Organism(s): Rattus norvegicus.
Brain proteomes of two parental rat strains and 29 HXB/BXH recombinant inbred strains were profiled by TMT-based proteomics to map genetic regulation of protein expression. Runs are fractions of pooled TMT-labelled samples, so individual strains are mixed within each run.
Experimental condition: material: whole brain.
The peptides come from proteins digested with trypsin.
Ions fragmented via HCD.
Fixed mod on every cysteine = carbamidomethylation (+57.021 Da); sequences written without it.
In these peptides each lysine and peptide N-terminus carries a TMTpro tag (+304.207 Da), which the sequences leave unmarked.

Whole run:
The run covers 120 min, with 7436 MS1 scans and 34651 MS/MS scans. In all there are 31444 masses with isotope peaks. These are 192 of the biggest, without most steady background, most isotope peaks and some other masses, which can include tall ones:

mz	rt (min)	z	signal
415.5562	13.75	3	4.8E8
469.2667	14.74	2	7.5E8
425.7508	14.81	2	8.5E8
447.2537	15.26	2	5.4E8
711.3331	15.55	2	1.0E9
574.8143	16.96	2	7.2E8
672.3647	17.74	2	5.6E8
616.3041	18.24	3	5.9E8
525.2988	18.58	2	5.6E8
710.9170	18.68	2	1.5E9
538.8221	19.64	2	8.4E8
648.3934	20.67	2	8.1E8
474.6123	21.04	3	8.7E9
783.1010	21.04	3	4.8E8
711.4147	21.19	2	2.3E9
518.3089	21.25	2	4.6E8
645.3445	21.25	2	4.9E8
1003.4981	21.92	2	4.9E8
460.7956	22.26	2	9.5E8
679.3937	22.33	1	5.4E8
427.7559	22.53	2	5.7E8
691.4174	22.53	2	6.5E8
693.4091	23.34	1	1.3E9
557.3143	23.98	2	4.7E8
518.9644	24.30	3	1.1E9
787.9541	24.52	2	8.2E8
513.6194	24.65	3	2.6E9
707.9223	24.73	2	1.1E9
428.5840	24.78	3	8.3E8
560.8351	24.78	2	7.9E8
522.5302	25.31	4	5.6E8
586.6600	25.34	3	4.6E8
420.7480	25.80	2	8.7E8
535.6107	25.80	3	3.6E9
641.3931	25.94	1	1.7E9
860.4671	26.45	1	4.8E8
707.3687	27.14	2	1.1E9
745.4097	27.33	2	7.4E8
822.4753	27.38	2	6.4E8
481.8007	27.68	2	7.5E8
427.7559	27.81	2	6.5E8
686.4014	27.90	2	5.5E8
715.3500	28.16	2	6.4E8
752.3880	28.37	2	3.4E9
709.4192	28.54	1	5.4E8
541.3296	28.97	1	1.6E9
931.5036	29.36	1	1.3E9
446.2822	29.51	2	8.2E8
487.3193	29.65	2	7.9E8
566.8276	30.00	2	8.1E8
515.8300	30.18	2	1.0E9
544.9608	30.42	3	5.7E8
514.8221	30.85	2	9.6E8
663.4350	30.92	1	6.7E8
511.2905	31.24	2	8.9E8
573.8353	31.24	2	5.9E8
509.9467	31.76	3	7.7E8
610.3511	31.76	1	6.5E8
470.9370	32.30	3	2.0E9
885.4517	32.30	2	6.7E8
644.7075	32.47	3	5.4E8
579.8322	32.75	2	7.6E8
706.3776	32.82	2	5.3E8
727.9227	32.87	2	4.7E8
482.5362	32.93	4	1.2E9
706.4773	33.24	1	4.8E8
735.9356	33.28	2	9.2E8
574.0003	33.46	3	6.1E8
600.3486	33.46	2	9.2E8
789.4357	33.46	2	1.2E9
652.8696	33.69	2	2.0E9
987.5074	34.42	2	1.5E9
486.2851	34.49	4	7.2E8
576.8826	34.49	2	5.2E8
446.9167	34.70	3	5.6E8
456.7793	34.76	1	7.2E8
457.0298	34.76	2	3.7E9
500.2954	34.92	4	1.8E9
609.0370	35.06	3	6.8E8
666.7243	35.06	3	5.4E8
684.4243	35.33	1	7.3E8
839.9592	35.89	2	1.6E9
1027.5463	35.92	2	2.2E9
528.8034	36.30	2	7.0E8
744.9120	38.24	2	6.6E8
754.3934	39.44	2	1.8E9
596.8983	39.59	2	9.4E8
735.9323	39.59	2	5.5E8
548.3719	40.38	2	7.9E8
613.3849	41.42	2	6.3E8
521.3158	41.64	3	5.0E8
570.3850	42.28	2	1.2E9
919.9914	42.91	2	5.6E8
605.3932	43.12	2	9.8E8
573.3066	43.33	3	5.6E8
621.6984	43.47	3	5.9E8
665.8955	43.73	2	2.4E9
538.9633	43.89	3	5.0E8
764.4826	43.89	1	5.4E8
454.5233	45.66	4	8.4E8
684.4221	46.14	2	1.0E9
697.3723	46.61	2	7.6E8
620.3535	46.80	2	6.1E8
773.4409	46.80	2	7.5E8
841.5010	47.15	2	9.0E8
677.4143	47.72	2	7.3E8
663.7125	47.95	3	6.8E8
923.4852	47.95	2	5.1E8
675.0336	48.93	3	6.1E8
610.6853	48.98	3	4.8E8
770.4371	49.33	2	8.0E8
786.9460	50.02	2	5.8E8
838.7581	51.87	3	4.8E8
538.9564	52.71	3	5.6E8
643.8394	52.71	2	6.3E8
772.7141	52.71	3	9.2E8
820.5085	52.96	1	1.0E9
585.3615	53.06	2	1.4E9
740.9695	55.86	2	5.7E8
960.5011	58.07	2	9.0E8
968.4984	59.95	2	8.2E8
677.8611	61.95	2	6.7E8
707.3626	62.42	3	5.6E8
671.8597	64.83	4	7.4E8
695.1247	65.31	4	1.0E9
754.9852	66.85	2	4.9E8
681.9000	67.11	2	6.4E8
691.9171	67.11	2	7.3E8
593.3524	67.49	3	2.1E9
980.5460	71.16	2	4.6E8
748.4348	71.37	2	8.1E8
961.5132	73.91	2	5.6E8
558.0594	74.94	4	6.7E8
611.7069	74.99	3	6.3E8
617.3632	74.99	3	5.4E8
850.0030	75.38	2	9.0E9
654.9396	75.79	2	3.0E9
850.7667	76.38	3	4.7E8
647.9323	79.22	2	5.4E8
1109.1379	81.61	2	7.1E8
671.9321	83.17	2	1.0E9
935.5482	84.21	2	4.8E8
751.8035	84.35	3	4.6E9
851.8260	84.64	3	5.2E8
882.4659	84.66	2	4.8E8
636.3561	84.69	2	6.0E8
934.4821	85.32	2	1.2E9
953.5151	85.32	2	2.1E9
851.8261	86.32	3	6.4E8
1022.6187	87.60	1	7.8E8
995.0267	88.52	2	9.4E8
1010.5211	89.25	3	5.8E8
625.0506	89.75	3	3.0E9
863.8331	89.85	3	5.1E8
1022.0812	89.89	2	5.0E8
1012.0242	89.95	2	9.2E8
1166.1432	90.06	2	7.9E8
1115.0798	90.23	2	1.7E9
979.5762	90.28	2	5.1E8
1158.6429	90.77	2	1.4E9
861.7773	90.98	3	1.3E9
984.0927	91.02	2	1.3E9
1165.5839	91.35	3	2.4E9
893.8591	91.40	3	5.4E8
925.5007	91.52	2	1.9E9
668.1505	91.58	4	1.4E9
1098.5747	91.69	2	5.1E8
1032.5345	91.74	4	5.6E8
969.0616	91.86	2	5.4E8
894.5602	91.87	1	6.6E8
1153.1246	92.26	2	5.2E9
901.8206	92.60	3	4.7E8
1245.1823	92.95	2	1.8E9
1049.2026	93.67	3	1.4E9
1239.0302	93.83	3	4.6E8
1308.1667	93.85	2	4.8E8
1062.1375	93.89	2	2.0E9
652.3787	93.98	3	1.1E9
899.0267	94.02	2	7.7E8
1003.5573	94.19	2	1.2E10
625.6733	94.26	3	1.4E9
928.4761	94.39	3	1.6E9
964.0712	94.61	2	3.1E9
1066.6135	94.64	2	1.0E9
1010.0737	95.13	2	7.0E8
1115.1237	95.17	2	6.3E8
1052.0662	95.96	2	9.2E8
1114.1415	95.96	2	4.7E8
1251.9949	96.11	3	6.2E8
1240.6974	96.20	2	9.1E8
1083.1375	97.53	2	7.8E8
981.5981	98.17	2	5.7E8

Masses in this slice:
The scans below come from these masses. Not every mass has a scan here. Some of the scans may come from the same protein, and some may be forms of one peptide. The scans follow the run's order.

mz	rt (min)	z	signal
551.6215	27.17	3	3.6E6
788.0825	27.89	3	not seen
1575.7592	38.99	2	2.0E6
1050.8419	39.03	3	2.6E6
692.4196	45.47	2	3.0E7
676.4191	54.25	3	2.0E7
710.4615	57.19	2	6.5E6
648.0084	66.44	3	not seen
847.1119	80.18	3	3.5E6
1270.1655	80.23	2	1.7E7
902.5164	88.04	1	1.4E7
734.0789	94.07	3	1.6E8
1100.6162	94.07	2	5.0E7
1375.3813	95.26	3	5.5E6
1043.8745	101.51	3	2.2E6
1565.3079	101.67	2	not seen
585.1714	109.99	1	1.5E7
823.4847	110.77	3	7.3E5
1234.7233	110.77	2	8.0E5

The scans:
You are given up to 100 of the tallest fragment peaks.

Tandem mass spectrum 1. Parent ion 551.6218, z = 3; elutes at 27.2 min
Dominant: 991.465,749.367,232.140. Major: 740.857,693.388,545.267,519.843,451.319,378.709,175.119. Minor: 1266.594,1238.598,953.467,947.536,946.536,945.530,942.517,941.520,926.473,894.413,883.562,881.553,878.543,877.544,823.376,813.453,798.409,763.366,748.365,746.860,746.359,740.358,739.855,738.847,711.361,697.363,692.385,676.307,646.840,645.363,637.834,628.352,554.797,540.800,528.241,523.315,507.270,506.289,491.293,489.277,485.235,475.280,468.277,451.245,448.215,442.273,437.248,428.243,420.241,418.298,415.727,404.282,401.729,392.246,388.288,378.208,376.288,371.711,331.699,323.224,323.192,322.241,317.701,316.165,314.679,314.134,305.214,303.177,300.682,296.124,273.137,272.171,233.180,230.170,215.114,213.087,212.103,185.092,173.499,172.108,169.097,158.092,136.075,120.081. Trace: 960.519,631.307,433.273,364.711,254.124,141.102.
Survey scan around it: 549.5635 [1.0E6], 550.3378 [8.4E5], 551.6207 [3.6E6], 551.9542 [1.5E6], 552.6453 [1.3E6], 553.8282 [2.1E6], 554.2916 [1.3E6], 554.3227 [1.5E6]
Fragment annotation: 175.119 -> y1, 232.140 -> y2, 448.215 -> y4, 545.267 -> y5, 273.137 -> y5++, 676.307 -> y6, 823.376 -> y7, 894.413 -> y8, 991.465 -> y9, 631.307 -> y11++, 392.246 -> b1, 506.289 -> b2, 331.699 -> b3++, 489.277 -> b6++, 554.797 -> b7++, 646.840 -> b9++, 711.361 -> b10++, 158.092 -> y1-NH3, 215.114 -> y2-NH3, 528.241 -> y5-NH3, 645.363 -> b3-NH3, 371.711 -> b4-NH3++, 813.453 -> b5-NH3, 960.519 -> b6-NH3, 637.834 -> b9-H2O++, 296.124 -> internal PSE-H2O, 314.134 -> internal PSE, 316.165 -> internal PAF, 120.081 -> immonium F, 305.214 -> whole tag
Peptide candidates:
* SNRPAFMPSEGR (prob. 99%)

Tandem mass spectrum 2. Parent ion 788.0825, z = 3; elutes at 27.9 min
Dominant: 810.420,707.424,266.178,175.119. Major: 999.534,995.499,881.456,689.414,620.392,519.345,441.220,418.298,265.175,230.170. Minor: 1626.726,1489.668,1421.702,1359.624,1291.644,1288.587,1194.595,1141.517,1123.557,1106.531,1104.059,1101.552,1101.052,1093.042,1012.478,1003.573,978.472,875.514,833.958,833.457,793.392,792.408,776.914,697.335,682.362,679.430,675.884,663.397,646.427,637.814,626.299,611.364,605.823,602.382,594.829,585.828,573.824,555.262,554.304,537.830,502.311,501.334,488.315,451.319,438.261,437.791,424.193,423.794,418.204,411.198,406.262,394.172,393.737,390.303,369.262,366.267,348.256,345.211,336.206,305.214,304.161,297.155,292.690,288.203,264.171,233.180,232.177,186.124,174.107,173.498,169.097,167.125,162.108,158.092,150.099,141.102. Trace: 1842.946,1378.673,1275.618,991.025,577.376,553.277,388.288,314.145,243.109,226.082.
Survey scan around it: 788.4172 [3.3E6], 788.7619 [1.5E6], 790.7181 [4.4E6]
Fragment annotation: 175.119 -> y1, 418.204 -> y3, 555.262 -> y4, 626.299 -> y5, 697.335 -> y6, 810.420 -> y7, 1012.478 -> y9, 1141.517 -> y10, 1288.587 -> y11, 1359.624 -> y12, 369.262 -> b1++, 437.791 -> b2++, 502.311 -> b3++, 537.830 -> b4++, 611.364 -> b5++, 675.884 -> b6++, 776.914 -> b8++, 833.457 -> b9++, 158.092 -> y1-NH3, 792.408 -> y7-H2O, 793.392 -> y7-NH3, 305.214 -> whole tag, 833.958 -> b9++ 13C
Peptide candidates:
* KHEAFESDLAAHQDR (prob. 99%)

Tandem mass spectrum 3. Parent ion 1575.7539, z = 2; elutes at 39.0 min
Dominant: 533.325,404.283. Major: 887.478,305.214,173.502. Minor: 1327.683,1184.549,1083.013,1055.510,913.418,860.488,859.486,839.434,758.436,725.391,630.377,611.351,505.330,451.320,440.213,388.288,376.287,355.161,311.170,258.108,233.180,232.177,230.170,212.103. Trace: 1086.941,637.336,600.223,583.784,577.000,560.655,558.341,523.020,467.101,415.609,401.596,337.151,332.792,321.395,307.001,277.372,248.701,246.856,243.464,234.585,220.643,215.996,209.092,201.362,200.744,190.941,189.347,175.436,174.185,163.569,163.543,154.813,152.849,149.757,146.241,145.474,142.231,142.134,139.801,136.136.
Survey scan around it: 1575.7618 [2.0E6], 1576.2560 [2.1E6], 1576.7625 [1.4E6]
Fragment annotation: 451.320 -> y1, 611.351 -> y2, 725.391 -> y3, 839.434 -> y4, 1055.510 -> y6, 1184.549 -> y7, 404.283 -> b1, 533.325 -> b2, 630.377 -> b3, 758.436 -> b4, 887.478 -> b5, 376.287 -> a1, 505.330 -> a2, 859.486 -> a5, 212.103 -> internal PN, 258.108 -> internal QE, 311.170 -> internal PNV, 337.151 -> internal EPQ-H2O, 355.161 -> internal EPQ, 440.213 -> internal EPNV, 305.214 -> whole tag
Peptide candidates:
* VEPQEPNVEPATENQESENNCK (prob. 99%)

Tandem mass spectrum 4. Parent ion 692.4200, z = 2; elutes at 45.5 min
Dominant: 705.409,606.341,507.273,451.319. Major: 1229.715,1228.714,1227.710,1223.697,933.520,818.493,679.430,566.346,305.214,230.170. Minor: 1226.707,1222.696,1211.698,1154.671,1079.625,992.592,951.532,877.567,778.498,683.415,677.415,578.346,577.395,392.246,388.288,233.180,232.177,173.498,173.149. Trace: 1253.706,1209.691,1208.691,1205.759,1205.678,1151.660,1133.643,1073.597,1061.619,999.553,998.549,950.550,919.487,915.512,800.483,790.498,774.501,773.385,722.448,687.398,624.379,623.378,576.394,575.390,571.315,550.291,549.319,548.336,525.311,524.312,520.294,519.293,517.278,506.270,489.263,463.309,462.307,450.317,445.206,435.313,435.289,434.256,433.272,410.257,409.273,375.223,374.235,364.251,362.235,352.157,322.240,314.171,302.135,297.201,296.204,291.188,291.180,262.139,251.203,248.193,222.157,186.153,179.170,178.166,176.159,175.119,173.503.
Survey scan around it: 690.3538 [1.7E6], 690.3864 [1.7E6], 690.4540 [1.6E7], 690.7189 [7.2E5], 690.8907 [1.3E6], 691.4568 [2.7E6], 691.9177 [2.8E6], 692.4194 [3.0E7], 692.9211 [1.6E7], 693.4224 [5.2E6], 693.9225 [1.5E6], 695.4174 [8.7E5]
Fragment annotation: 451.319 -> y1, 566.346 -> y2, 679.430 -> y3, 778.498 -> y4, 877.567 -> y5, 992.592 -> y6, 392.246 -> b1, 507.273 -> b2, 606.341 -> b3, 705.409 -> b4, 818.493 -> b5, 933.520 -> b6, 548.336 -> y2-H2O, 549.319 -> y2-NH3, 489.263 -> b2-H2O, 687.398 -> b4-H2O, 800.483 -> b5-H2O, 915.512 -> b6-H2O, 364.251 -> a1, 578.346 -> a3, 677.415 -> a4, 790.498 -> a5, 683.415 -> prec-H2O++, 314.171 -> internal DVV, 305.214 -> whole tag
Peptide candidates:
* SDVVLDK (prob. 99%)

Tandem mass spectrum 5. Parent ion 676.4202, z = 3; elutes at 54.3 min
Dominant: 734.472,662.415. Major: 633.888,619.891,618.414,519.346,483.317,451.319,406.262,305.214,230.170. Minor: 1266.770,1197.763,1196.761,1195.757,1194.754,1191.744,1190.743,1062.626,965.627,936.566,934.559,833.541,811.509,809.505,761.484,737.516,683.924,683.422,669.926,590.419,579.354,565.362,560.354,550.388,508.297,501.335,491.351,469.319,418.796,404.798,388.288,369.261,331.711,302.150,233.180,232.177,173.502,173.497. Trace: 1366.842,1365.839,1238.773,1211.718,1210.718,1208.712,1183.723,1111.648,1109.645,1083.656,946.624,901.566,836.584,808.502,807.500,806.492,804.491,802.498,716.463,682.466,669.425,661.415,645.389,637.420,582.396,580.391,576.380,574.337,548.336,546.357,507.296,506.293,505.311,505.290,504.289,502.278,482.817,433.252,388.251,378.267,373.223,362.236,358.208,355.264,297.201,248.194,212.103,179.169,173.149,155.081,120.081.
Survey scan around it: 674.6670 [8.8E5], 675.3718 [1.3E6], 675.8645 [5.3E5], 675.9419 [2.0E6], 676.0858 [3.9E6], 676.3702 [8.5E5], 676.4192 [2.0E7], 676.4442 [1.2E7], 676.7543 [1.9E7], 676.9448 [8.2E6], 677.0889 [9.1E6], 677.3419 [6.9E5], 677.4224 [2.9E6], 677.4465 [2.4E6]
Fragment annotation: 451.319 -> y1, 565.362 -> y2, 662.415 -> y3, 331.711 -> y3++, 761.484 -> y4, 1062.626 -> y7, 737.516 -> b1, 369.261 -> b1++, 836.584 -> b2, 418.796 -> b2++, 965.627 -> b3, 483.317 -> b3++, 560.354 -> b5++, 1266.770 -> b6, 633.888 -> b6++, 1365.839 -> b7, 683.422 -> b7++, 548.336 -> y2-NH3, 645.389 -> y3-NH3, 1238.773 -> a6, 302.150 -> internal PGF, 120.081 -> immonium F, 305.214 -> whole tag, 683.924 -> b7++ 13C, 1366.842 -> b7 13C
Peptide candidates:
* KVEPGFVPNK (prob. 99%)

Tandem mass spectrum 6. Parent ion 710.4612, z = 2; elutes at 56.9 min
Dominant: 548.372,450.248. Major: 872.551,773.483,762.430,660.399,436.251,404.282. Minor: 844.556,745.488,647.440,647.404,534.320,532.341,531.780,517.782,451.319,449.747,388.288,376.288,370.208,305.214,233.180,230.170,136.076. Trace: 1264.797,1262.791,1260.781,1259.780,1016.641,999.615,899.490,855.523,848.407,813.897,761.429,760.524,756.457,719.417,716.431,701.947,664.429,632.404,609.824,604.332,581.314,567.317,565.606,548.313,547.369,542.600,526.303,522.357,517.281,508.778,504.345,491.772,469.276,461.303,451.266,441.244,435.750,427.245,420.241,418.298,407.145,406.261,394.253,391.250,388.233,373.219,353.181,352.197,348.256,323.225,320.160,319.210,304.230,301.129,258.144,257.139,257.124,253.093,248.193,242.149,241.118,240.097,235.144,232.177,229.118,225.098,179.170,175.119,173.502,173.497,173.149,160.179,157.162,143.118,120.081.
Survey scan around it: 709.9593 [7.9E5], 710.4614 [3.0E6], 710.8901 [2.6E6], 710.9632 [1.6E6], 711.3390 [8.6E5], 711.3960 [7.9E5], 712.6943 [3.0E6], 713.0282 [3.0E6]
Fragment annotation: 451.319 -> y1, 548.372 -> y2, 647.440 -> y3, 760.524 -> y4, 1016.641 -> y6, 404.282 -> b1, 532.341 -> b2, 660.399 -> b3, 773.483 -> b4, 872.551 -> b5, 999.615 -> y6-NH3, 756.457 -> b4-NH3, 855.523 -> b5-NH3, 376.288 -> a1, 504.345 -> a2, 632.404 -> a3, 745.488 -> a4, 844.556 -> a5, 701.947 -> prec-NH3++, 242.149 -> internal QL, 257.124 -> internal QQ, 370.208 -> internal QQL, 469.276 -> internal QQLV, 305.214 -> whole tag
Peptide candidates:
* VQQLVPK (prob. 99%)

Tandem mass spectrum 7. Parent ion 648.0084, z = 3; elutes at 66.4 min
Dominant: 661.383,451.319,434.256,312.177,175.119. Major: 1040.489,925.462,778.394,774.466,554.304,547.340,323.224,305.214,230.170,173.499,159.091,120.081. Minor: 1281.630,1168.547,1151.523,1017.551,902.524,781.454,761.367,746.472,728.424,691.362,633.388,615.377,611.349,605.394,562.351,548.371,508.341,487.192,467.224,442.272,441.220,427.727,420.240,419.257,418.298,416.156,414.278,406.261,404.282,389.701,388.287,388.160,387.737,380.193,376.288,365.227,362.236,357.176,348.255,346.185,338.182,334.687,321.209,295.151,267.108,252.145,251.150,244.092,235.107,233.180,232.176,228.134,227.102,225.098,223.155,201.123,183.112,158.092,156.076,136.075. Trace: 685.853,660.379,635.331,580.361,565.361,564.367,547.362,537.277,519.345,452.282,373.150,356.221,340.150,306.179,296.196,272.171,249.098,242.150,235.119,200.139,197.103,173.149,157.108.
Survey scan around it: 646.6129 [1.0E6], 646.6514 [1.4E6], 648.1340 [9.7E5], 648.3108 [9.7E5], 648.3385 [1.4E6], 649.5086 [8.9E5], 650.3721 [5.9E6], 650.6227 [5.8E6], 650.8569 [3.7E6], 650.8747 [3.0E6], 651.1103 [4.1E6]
Fragment annotation: 175.119 -> y1, 312.177 -> y2, 441.220 -> y3, 554.304 -> y4, 691.362 -> y5, 346.185 -> y5++, 778.394 -> y6, 389.701 -> y6++, 925.462 -> y7, 1040.489 -> y8, 1168.547 -> y9, 1281.630 -> y10, 434.256 -> b1, 547.340 -> b2, 661.383 -> b3, 774.466 -> b4, 902.524 -> b5, 1017.551 -> b6, 157.108 -> y1-H2O, 158.092 -> y1-NH3, 295.151 -> y2-NH3, 537.277 -> y4-NH3, 761.367 -> y6-NH3, 1151.523 -> y9-NH3, 685.853 -> b9-H2O++, 406.261 -> a1, 519.345 -> a2, 633.388 -> a3, 746.472 -> a4, 197.103 -> internal SH-CO, 200.139 -> internal LN-CO, 223.155 -> internal HL-CO, 225.098 -> internal SH, 228.134 -> internal LN, 235.107 -> internal FS, 242.150 -> internal LQ, 244.092 -> internal QD, 249.098 -> internal EH-H2O, 251.150 -> internal HL, 267.108 -> internal EH, 338.182 -> internal SHL, 357.176 -> internal LQD, 380.193 -> internal HLE, 467.224 -> internal SHLE, 487.192 -> internal DFSH, 120.081 -> immonium F, 305.214 -> whole tag
Peptide candidates:
* ELNLQDFSHLEHR (prob. 99%)

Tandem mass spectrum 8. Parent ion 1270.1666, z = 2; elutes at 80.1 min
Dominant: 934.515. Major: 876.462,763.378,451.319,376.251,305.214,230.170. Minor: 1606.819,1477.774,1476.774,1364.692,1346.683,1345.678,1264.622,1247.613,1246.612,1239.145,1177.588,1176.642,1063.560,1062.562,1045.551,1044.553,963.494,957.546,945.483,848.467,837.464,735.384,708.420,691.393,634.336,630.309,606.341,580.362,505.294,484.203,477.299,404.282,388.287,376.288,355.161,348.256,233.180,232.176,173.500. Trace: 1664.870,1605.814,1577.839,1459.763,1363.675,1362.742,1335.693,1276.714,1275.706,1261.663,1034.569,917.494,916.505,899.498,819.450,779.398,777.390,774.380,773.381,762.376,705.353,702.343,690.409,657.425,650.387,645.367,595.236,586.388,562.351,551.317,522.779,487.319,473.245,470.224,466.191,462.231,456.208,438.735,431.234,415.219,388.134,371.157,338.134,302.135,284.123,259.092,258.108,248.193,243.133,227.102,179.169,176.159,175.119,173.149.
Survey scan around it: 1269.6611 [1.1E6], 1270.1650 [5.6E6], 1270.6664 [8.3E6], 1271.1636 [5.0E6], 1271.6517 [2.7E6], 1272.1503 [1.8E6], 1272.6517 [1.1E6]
Fragment annotation: 451.319 -> y1, 580.362 -> y2, 708.420 -> y3, 837.464 -> y4, 934.515 -> y5, 1063.560 -> y6, 1176.642 -> y7, 1275.706 -> y8, 1362.742 -> y9, 1477.774 -> y10, 376.251 -> b1, 505.294 -> b2, 634.336 -> b3, 763.378 -> b4, 876.462 -> b5, 963.494 -> b6, 1062.562 -> b7, 1177.588 -> b8, 1264.622 -> b9, 1476.774 -> b11, 1605.814 -> b12, 562.351 -> y2-H2O, 690.409 -> y3-H2O, 691.393 -> y3-NH3, 819.450 -> y4-H2O, 916.505 -> y5-H2O, 917.494 -> y5-NH3, 1045.551 -> y6-H2O, 1459.763 -> y10-H2O, 945.483 -> b6-H2O, 1044.553 -> b7-H2O, 1246.612 -> b9-H2O, 1345.678 -> b10-H2O, 348.256 -> a1, 477.299 -> a2, 606.341 -> a3, 735.384 -> a4, 848.467 -> a5, 1034.569 -> a7, 1261.663 -> prec-NH3++, 227.102 -> internal EP, 243.133 -> internal EL, 258.108 -> internal EQ, 259.092 -> internal EE, 284.123 -> internal SVD-H2O, 302.135 -> internal SVD, 355.161 -> internal PEQ, 388.134 -> internal EEE, 415.219 -> internal LSVD, 484.203 -> internal EPEQ, 305.214 -> whole tag, 1247.613 -> b9-H2O 13C, 1276.714 -> y8 13C, 1346.683 -> b10-H2O 13C
Peptide candidates:
* AEEELSVDSVLEPEQEK (prob. 99%)
Likely also present: VM(+15.99)VATQQEMMDAQLTLQQR, 2+, precursor 1271.14. Ions: 175.119 -> y1, 431.234 -> y3, 551.317 -> b2, 645.367 -> y5, 650.387 -> b3, 957.546 -> y8

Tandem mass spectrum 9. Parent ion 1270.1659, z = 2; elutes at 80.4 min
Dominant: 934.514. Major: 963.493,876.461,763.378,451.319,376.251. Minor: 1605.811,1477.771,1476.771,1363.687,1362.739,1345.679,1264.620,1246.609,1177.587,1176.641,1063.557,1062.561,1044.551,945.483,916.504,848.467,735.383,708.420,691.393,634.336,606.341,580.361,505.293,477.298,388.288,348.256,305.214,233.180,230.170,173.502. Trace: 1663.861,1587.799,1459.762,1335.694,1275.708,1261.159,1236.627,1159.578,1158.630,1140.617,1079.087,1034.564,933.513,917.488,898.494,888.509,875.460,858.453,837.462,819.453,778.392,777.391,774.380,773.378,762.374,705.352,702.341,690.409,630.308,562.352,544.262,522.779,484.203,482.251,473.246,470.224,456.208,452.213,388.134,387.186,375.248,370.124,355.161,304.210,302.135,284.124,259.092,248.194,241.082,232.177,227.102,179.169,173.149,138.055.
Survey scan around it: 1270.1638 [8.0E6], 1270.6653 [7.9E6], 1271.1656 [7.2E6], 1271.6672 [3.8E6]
Same precursor as scan 8 and at about the same time. The peaks in common include scan 8's y3, y4, y5, y6, y7, y8, y9 and y10.
Fragment annotation: 451.319 -> y1, 580.361 -> y2, 708.420 -> y3, 837.462 -> y4, 934.514 -> y5, 1063.557 -> y6, 1176.641 -> y7, 1275.708 -> y8, 1362.739 -> y9, 1477.771 -> y10, 1663.861 -> y12, 376.251 -> b1, 505.293 -> b2, 634.336 -> b3, 763.378 -> b4, 876.461 -> b5, 963.493 -> b6, 1062.561 -> b7, 1177.587 -> b8, 1264.620 -> b9, 1363.687 -> b10, 1476.771 -> b11, 1605.811 -> b12, 562.352 -> y2-H2O, 690.409 -> y3-H2O, 691.393 -> y3-NH3, 819.453 -> y4-H2O, 916.504 -> y5-H2O, 917.488 -> y5-NH3, 1158.630 -> y7-H2O, 1459.762 -> y10-H2O, 858.453 -> b5-H2O, 945.483 -> b6-H2O, 1044.551 -> b7-H2O, 1159.578 -> b8-H2O, 1246.609 -> b9-H2O, 1345.679 -> b10-H2O, 1587.799 -> b12-H2O, 348.256 -> a1, 477.298 -> a2, 606.341 -> a3, 735.383 -> a4, 848.467 -> a5, 1034.564 -> a7, 1236.627 -> a9, 1335.694 -> a10, 1261.159 -> prec-H2O++, 227.102 -> internal EP, 241.082 -> internal EE-H2O, 259.092 -> internal EE, 284.124 -> internal SVD-H2O, 302.135 -> internal SVD, 355.161 -> internal PEQ, 370.124 -> internal EEE-H2O, 388.134 -> internal EEE, 484.203 -> internal EPEQ, 305.214 -> whole tag
Peptide candidates:
* AEEELSVDSVLEPEQEK (prob. 99%)

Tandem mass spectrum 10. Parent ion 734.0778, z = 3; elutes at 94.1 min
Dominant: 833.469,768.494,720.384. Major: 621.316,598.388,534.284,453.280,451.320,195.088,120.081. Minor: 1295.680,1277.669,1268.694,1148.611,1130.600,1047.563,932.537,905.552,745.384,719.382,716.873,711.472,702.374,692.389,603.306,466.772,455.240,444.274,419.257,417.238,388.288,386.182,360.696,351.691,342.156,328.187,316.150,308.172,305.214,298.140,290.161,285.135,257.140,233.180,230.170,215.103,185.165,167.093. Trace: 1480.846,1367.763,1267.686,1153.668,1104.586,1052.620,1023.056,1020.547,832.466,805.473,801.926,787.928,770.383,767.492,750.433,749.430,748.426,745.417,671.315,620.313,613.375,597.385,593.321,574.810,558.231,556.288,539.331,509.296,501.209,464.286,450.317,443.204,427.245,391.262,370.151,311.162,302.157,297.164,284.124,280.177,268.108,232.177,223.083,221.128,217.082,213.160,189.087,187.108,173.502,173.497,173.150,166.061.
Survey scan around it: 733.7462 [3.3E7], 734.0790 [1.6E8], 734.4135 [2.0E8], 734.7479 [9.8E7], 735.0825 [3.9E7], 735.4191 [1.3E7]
Fragment annotation: 451.320 -> y1, 598.388 -> y2, 711.472 -> y3, 768.494 -> y4, 905.552 -> y5, 453.280 -> y5++, 1052.620 -> y6, 1153.668 -> y7, 1268.694 -> y8, 1367.763 -> y9, 1480.846 -> y10, 419.257 -> b1, 534.284 -> b2, 621.316 -> b3, 720.384 -> b4, 833.469 -> b5, 932.537 -> b6, 1047.563 -> b7, 1148.611 -> b8, 1295.680 -> b9, 716.873 -> b10++, 745.384 -> b11++, 801.926 -> b12++, 603.306 -> b3-H2O, 702.374 -> b4-H2O, 1130.600 -> b8-H2O, 1277.669 -> b9-H2O, 391.262 -> a1, 593.321 -> a3, 692.389 -> a4, 805.473 -> a5, 1267.686 -> a9, 167.093 -> internal HG-CO, 185.165 -> internal VI-CO, 187.108 -> internal SV, 189.087 -> internal DT-CO, 195.088 -> internal HG, 213.160 -> internal VI, 215.103 -> internal VD, 217.082 -> internal DT, 257.140 -> internal FH-CO, 285.135 -> internal FH, 298.140 -> internal VDT-H2O, 308.172 -> internal HGL, 316.150 -> internal VDT, 328.187 -> internal IVD, 342.156 -> internal FHG, 386.182 -> internal TFH, 443.204 -> internal TFHG, 455.240 -> internal FHGL, 501.209 -> internal DTFH, 120.081 -> immonium F, 305.214 -> whole tag
Peptide candidates:
* NDSVIVDTFHGLFK (prob. 99%)

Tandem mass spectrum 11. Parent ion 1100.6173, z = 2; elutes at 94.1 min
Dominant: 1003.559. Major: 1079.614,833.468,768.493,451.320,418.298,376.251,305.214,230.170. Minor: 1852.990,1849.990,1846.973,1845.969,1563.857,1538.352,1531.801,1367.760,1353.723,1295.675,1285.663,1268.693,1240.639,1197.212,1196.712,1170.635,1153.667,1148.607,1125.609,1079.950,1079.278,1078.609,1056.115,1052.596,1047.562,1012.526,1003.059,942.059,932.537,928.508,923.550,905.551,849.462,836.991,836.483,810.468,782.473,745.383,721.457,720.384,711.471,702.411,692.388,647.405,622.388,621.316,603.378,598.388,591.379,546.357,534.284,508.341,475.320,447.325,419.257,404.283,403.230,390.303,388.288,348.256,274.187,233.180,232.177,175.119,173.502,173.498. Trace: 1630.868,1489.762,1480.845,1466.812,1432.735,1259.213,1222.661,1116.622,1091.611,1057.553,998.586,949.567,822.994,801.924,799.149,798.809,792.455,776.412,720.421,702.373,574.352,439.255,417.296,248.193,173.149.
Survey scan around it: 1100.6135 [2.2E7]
The same neutral mass as scan 10, in a different charge state and at about the same time. Recurring here: scan 10's y2, y3, y4, y5, y7, y8, y9 and y10.
Fragment annotation: 451.320 -> y1, 598.388 -> y2, 711.471 -> y3, 768.493 -> y4, 905.551 -> y5, 1153.667 -> y7, 1268.693 -> y8, 1367.760 -> y9, 1480.845 -> y10, 419.257 -> b1, 534.284 -> b2, 621.316 -> b3, 720.384 -> b4, 833.468 -> b5, 932.537 -> b6, 1047.562 -> b7, 1148.607 -> b8, 1295.675 -> b9, 1432.735 -> b10, 1489.762 -> b11, 745.383 -> b11++, 801.924 -> b12++, 702.373 -> b4-H2O, 692.388 -> a4, 1091.611 -> prec-H2O++, 305.214 -> whole tag
Peptide candidates:
* NDSVIVDTFHGLFK (prob. 99%)

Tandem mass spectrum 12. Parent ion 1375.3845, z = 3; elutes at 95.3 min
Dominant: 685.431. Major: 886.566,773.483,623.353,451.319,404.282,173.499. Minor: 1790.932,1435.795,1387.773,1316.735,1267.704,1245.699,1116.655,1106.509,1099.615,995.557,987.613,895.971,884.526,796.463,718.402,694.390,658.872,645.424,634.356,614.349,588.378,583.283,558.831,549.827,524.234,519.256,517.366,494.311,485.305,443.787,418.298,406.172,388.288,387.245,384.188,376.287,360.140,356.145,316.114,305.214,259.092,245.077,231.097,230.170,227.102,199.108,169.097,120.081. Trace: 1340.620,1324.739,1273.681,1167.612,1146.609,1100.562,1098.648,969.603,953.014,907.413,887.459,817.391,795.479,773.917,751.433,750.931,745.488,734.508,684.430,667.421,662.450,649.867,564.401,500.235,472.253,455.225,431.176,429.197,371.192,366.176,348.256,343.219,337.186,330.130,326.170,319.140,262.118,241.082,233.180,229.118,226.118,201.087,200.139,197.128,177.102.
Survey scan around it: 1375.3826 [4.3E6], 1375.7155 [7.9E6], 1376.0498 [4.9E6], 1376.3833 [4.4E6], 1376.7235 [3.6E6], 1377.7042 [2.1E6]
Fragment annotation: 451.319 -> y1, 588.378 -> y2, 685.431 -> y3, 343.219 -> y3++, 884.526 -> y5, 1099.615 -> y7, 1267.704 -> y9, 634.356 -> y9++, 1435.795 -> y11, 718.402 -> y11++, 1790.932 -> y14, 895.971 -> y14++, 404.282 -> b1, 517.366 -> b2, 645.424 -> b3, 773.483 -> b4, 886.566 -> b5, 987.613 -> b6, 1116.655 -> b7, 1245.699 -> b8, 1316.735 -> b9, 1387.773 -> b10, 667.421 -> y3-H2O, 795.479 -> y4-H2O, 796.463 -> y4-NH3, 995.557 -> y6-NH3, 773.917 -> y12-H2O++, 887.459 -> y14-NH3++, 969.603 -> b6-H2O, 1098.648 -> b7-H2O, 376.287 -> a1, 745.488 -> a4, 169.097 -> internal PA, 199.108 -> internal PE-CO, 201.087 -> internal EA, 226.118 -> internal QP, 227.102 -> internal PE, 229.118 -> internal LD, 231.097 -> internal TE, 241.082 -> internal EE-H2O, 245.077 -> internal DE, 259.092 -> internal EE, 262.118 -> internal FN, 316.114 -> internal DEA, 319.140 -> internal GFN, 330.130 -> internal EEA, 337.186 -> internal PAPA, 356.145 -> internal PEE, 360.140 -> internal TEE, 371.192 -> internal AALD, 384.188 -> internal PASQ, 406.172 -> internal SGFN, 429.197 -> internal ALDE, 431.176 -> internal TEEA, 455.225 -> internal PASQA, 472.253 -> internal FNIP, 524.234 -> internal PEEPA, 583.283 -> internal PASQAQ, 120.081 -> immonium F, 305.214 -> whole tag
Peptide candidates:
* VLQQLTEEAALDEASGFNIPEEPAPASQAQPHK (prob. 99%)

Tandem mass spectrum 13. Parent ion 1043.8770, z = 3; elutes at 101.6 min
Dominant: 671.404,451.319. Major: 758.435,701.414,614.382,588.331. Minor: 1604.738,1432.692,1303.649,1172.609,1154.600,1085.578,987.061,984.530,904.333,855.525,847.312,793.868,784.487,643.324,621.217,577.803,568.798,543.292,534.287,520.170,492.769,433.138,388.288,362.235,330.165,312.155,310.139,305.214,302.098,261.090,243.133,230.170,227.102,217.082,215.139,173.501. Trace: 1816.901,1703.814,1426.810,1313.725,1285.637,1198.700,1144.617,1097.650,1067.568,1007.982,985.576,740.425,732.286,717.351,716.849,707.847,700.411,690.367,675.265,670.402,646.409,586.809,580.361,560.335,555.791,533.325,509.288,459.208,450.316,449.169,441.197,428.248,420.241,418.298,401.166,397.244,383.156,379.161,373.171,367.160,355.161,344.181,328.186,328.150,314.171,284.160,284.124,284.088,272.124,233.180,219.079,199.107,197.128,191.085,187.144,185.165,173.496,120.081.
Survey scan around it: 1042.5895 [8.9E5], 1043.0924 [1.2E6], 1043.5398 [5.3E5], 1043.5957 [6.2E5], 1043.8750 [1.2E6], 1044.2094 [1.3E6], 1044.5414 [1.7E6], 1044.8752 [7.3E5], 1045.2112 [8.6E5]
Fragment annotation: 451.319 -> y1, 614.382 -> y2, 671.404 -> y3, 784.487 -> y4, 855.525 -> y5, 1097.650 -> y7, 1198.700 -> y8, 1313.725 -> y9, 1426.810 -> y10, 362.235 -> b1, 588.331 -> b3, 701.414 -> b4, 758.435 -> b5, 984.530 -> b7, 1085.578 -> b8, 1172.609 -> b9, 1303.649 -> b10, 1432.692 -> b11, 1604.738 -> b13, 1703.814 -> b14, 1816.901 -> b15, 740.425 -> b5-H2O, 1067.568 -> b8-H2O, 1154.600 -> b9-H2O, 1285.637 -> b10-H2O, 560.335 -> a3, 1144.617 -> a9, 187.144 -> internal TL-CO, 191.085 -> internal SM-CO, 197.128 -> internal TL-H2O, 199.107 -> internal PE-CO, 215.139 -> internal TL, 217.082 -> internal DT, 219.079 -> internal SM, 227.102 -> internal PE, 243.133 -> internal EL, 261.090 -> internal ME, 272.124 -> internal GDV, 284.088 -> internal EGD-H2O, 284.124 -> internal GPE, 302.098 -> internal EGD, 310.139 -> internal PET-H2O, 312.155 -> internal LDT-H2O, 314.171 -> internal LEA, 328.150 -> internal PET, 328.186 -> internal DVL, 330.165 -> internal LDT, 344.181 -> internal TLE, 401.166 -> internal EGDV, 433.138 -> internal MEGD, 449.169 -> internal ETSM, 459.208 -> internal DTLE, 675.265 -> internal PETSME, 305.214 -> whole tag
Peptide candidates:
* GPELGPETSMEGDVLDTLEALGYK (prob. 99%)

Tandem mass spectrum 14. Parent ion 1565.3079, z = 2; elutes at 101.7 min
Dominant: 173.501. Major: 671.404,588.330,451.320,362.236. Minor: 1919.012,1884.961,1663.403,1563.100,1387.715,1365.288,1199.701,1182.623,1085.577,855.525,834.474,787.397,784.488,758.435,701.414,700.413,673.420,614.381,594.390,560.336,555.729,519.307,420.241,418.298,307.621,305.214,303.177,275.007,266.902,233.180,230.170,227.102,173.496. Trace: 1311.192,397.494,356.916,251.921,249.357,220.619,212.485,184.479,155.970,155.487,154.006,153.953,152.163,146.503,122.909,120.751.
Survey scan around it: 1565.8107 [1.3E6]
The same neutral mass as scan 13, in a different charge state and at about the same time. Shared peaks include that scan's b4, b5, b8, y1, y2, y3, y4 and y5.
Fragment annotation: 451.320 -> y1, 614.381 -> y2, 671.404 -> y3, 784.488 -> y4, 855.525 -> y5, 362.236 -> b1, 588.330 -> b3, 701.414 -> b4, 758.435 -> b5, 1085.577 -> b8, 560.336 -> a3, 673.420 -> a4, 305.214 -> whole tag
Peptide candidates:
* GPELGPETSMEGDVLDTLEALGYK (prob. 90%)

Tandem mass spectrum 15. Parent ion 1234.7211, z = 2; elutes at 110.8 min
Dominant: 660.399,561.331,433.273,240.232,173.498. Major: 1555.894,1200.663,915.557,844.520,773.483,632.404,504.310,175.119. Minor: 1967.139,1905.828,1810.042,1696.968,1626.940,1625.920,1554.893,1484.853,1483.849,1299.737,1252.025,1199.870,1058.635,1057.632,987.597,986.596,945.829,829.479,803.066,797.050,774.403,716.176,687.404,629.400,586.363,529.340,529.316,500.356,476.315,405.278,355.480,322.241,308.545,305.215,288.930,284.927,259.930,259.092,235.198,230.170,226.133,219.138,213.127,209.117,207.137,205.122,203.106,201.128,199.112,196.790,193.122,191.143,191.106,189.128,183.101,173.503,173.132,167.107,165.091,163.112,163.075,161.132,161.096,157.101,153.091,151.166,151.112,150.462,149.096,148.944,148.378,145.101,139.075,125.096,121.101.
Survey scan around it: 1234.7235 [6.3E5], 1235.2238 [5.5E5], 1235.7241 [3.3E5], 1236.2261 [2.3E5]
Fragment annotation: 175.119 -> y1, 500.356 -> y4, 629.400 -> y5, 829.479 -> y7, 433.273 -> b1, 504.310 -> b2, 561.331 -> b3, 660.399 -> b4, 773.483 -> b5, 844.520 -> b6, 915.557 -> b7, 986.596 -> b8, 1057.632 -> b9, 405.278 -> a1, 476.315 -> a2, 632.404 -> a4, 305.215 -> whole tag, 1058.635 -> b9 13C
Peptide candidates:
* QAGVLAAAALVGLAEAEEVLLR (prob. 99%)

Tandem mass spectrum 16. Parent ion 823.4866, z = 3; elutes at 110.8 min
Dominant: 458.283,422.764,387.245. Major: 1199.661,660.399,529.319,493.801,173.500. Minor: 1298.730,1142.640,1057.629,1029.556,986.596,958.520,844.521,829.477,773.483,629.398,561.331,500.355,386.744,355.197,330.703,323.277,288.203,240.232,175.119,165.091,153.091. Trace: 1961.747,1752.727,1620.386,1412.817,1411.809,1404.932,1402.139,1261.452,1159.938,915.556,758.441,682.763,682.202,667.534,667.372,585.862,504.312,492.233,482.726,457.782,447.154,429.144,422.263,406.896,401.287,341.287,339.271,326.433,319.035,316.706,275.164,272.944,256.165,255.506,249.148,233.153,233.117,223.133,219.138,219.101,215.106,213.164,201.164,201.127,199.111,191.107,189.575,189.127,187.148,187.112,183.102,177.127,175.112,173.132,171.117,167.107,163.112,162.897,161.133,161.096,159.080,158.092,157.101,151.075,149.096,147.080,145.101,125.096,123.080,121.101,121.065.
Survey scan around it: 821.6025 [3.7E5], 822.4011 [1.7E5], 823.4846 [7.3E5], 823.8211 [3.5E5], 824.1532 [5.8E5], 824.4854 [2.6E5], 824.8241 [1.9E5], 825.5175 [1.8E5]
Same neutral mass as scan 15, at another charge and at about the same time. The peaks in common include that scan's b6, b7, b8, b9, y1, y4, y5 and y7.
Fragment annotation: 175.119 -> y1, 288.203 -> y2, 401.287 -> y3, 500.355 -> y4, 629.398 -> y5, 758.441 -> y6, 829.477 -> y7, 958.520 -> y8, 1029.556 -> y9, 1142.640 -> y10, 1199.661 -> y11, 1298.730 -> y12, 1411.809 -> y13, 504.312 -> b2, 561.331 -> b3, 660.399 -> b4, 773.483 -> b5, 844.521 -> b6, 915.556 -> b7, 986.596 -> b8, 1057.629 -> b9, 158.092 -> y1-NH3, 256.165 -> internal LAA, 1412.817 -> y13 13C
Peptide candidates:
* QAGVLAAAALVGLAEAEEVLLR (prob. 99%)

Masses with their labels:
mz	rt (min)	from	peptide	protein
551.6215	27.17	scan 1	SNRPAFMPSEGR	Actn4 (or a close relative)
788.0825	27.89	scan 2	KHEAFESDLAAHQDR	Actn4 (or a close relative)
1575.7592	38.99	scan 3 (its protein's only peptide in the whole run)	VEPQEPNVEPATENQESENNCK	Prrc2c (rests on one peptide)
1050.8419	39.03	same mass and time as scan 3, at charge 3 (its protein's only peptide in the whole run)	VEPQEPNVEPATENQESENNCK	Prrc2c (rests on one peptide)
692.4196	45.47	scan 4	SDVVLDK	Eif4g3
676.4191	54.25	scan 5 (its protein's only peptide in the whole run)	KVEPGFVPNK	Stk32c (rests on one peptide)
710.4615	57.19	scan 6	VQQLVPK	Actn4
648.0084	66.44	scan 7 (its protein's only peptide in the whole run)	ELNLQDFSHLEHR	Carmil1 (rests on one peptide)
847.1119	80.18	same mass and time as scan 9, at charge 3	AEEELSVDSVLEPEQEK	Eif4g3
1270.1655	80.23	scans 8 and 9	AEEELSVDSVLEPEQEK	Eif4g3
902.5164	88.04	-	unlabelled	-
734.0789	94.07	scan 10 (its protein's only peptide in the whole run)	NDSVIVDTFHGLFK	Usp4 (or a close relative) (rests on one peptide)
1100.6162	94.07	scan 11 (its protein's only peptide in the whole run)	NDSVIVDTFHGLFK	Usp4 (or a close relative) (rests on one peptide)
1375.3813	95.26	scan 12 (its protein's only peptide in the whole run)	VLQQLTEEAALDEASGFNIPEEPAPASQAQPHK	Zfyve19 (rests on one peptide)
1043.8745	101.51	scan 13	GPELGPETSMEGDVLDTLEALGYK	Fam98b
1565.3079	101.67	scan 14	GPELGPETSMEGDVLDTLEALGYK	Fam98b
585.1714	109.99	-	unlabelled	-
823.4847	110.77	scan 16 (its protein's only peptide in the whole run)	QAGVLAAAALVGLAEAEEVLLR	Tha1 (rests on one peptide)
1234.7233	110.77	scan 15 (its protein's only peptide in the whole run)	QAGVLAAAALVGLAEAEEVLLR	Tha1 (rests on one peptide)

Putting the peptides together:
- Scans 1, 2 and 6: 3 peptides of Alpha-actinin-4 (Actn4, Q9QXQ0). These scans cover residues 367-378, 455-469 and 626-632 of its 911 residues. 2 of the peptides could also come from a close relative.
- Scans 4, 8 and 9: 2 peptides of Eukaryotic translation initiation factor 4 gamma, 3 (Eif4g3, A0A8I6A378). These scans cover residues 716-732 and 834-840 of its 1769 residues.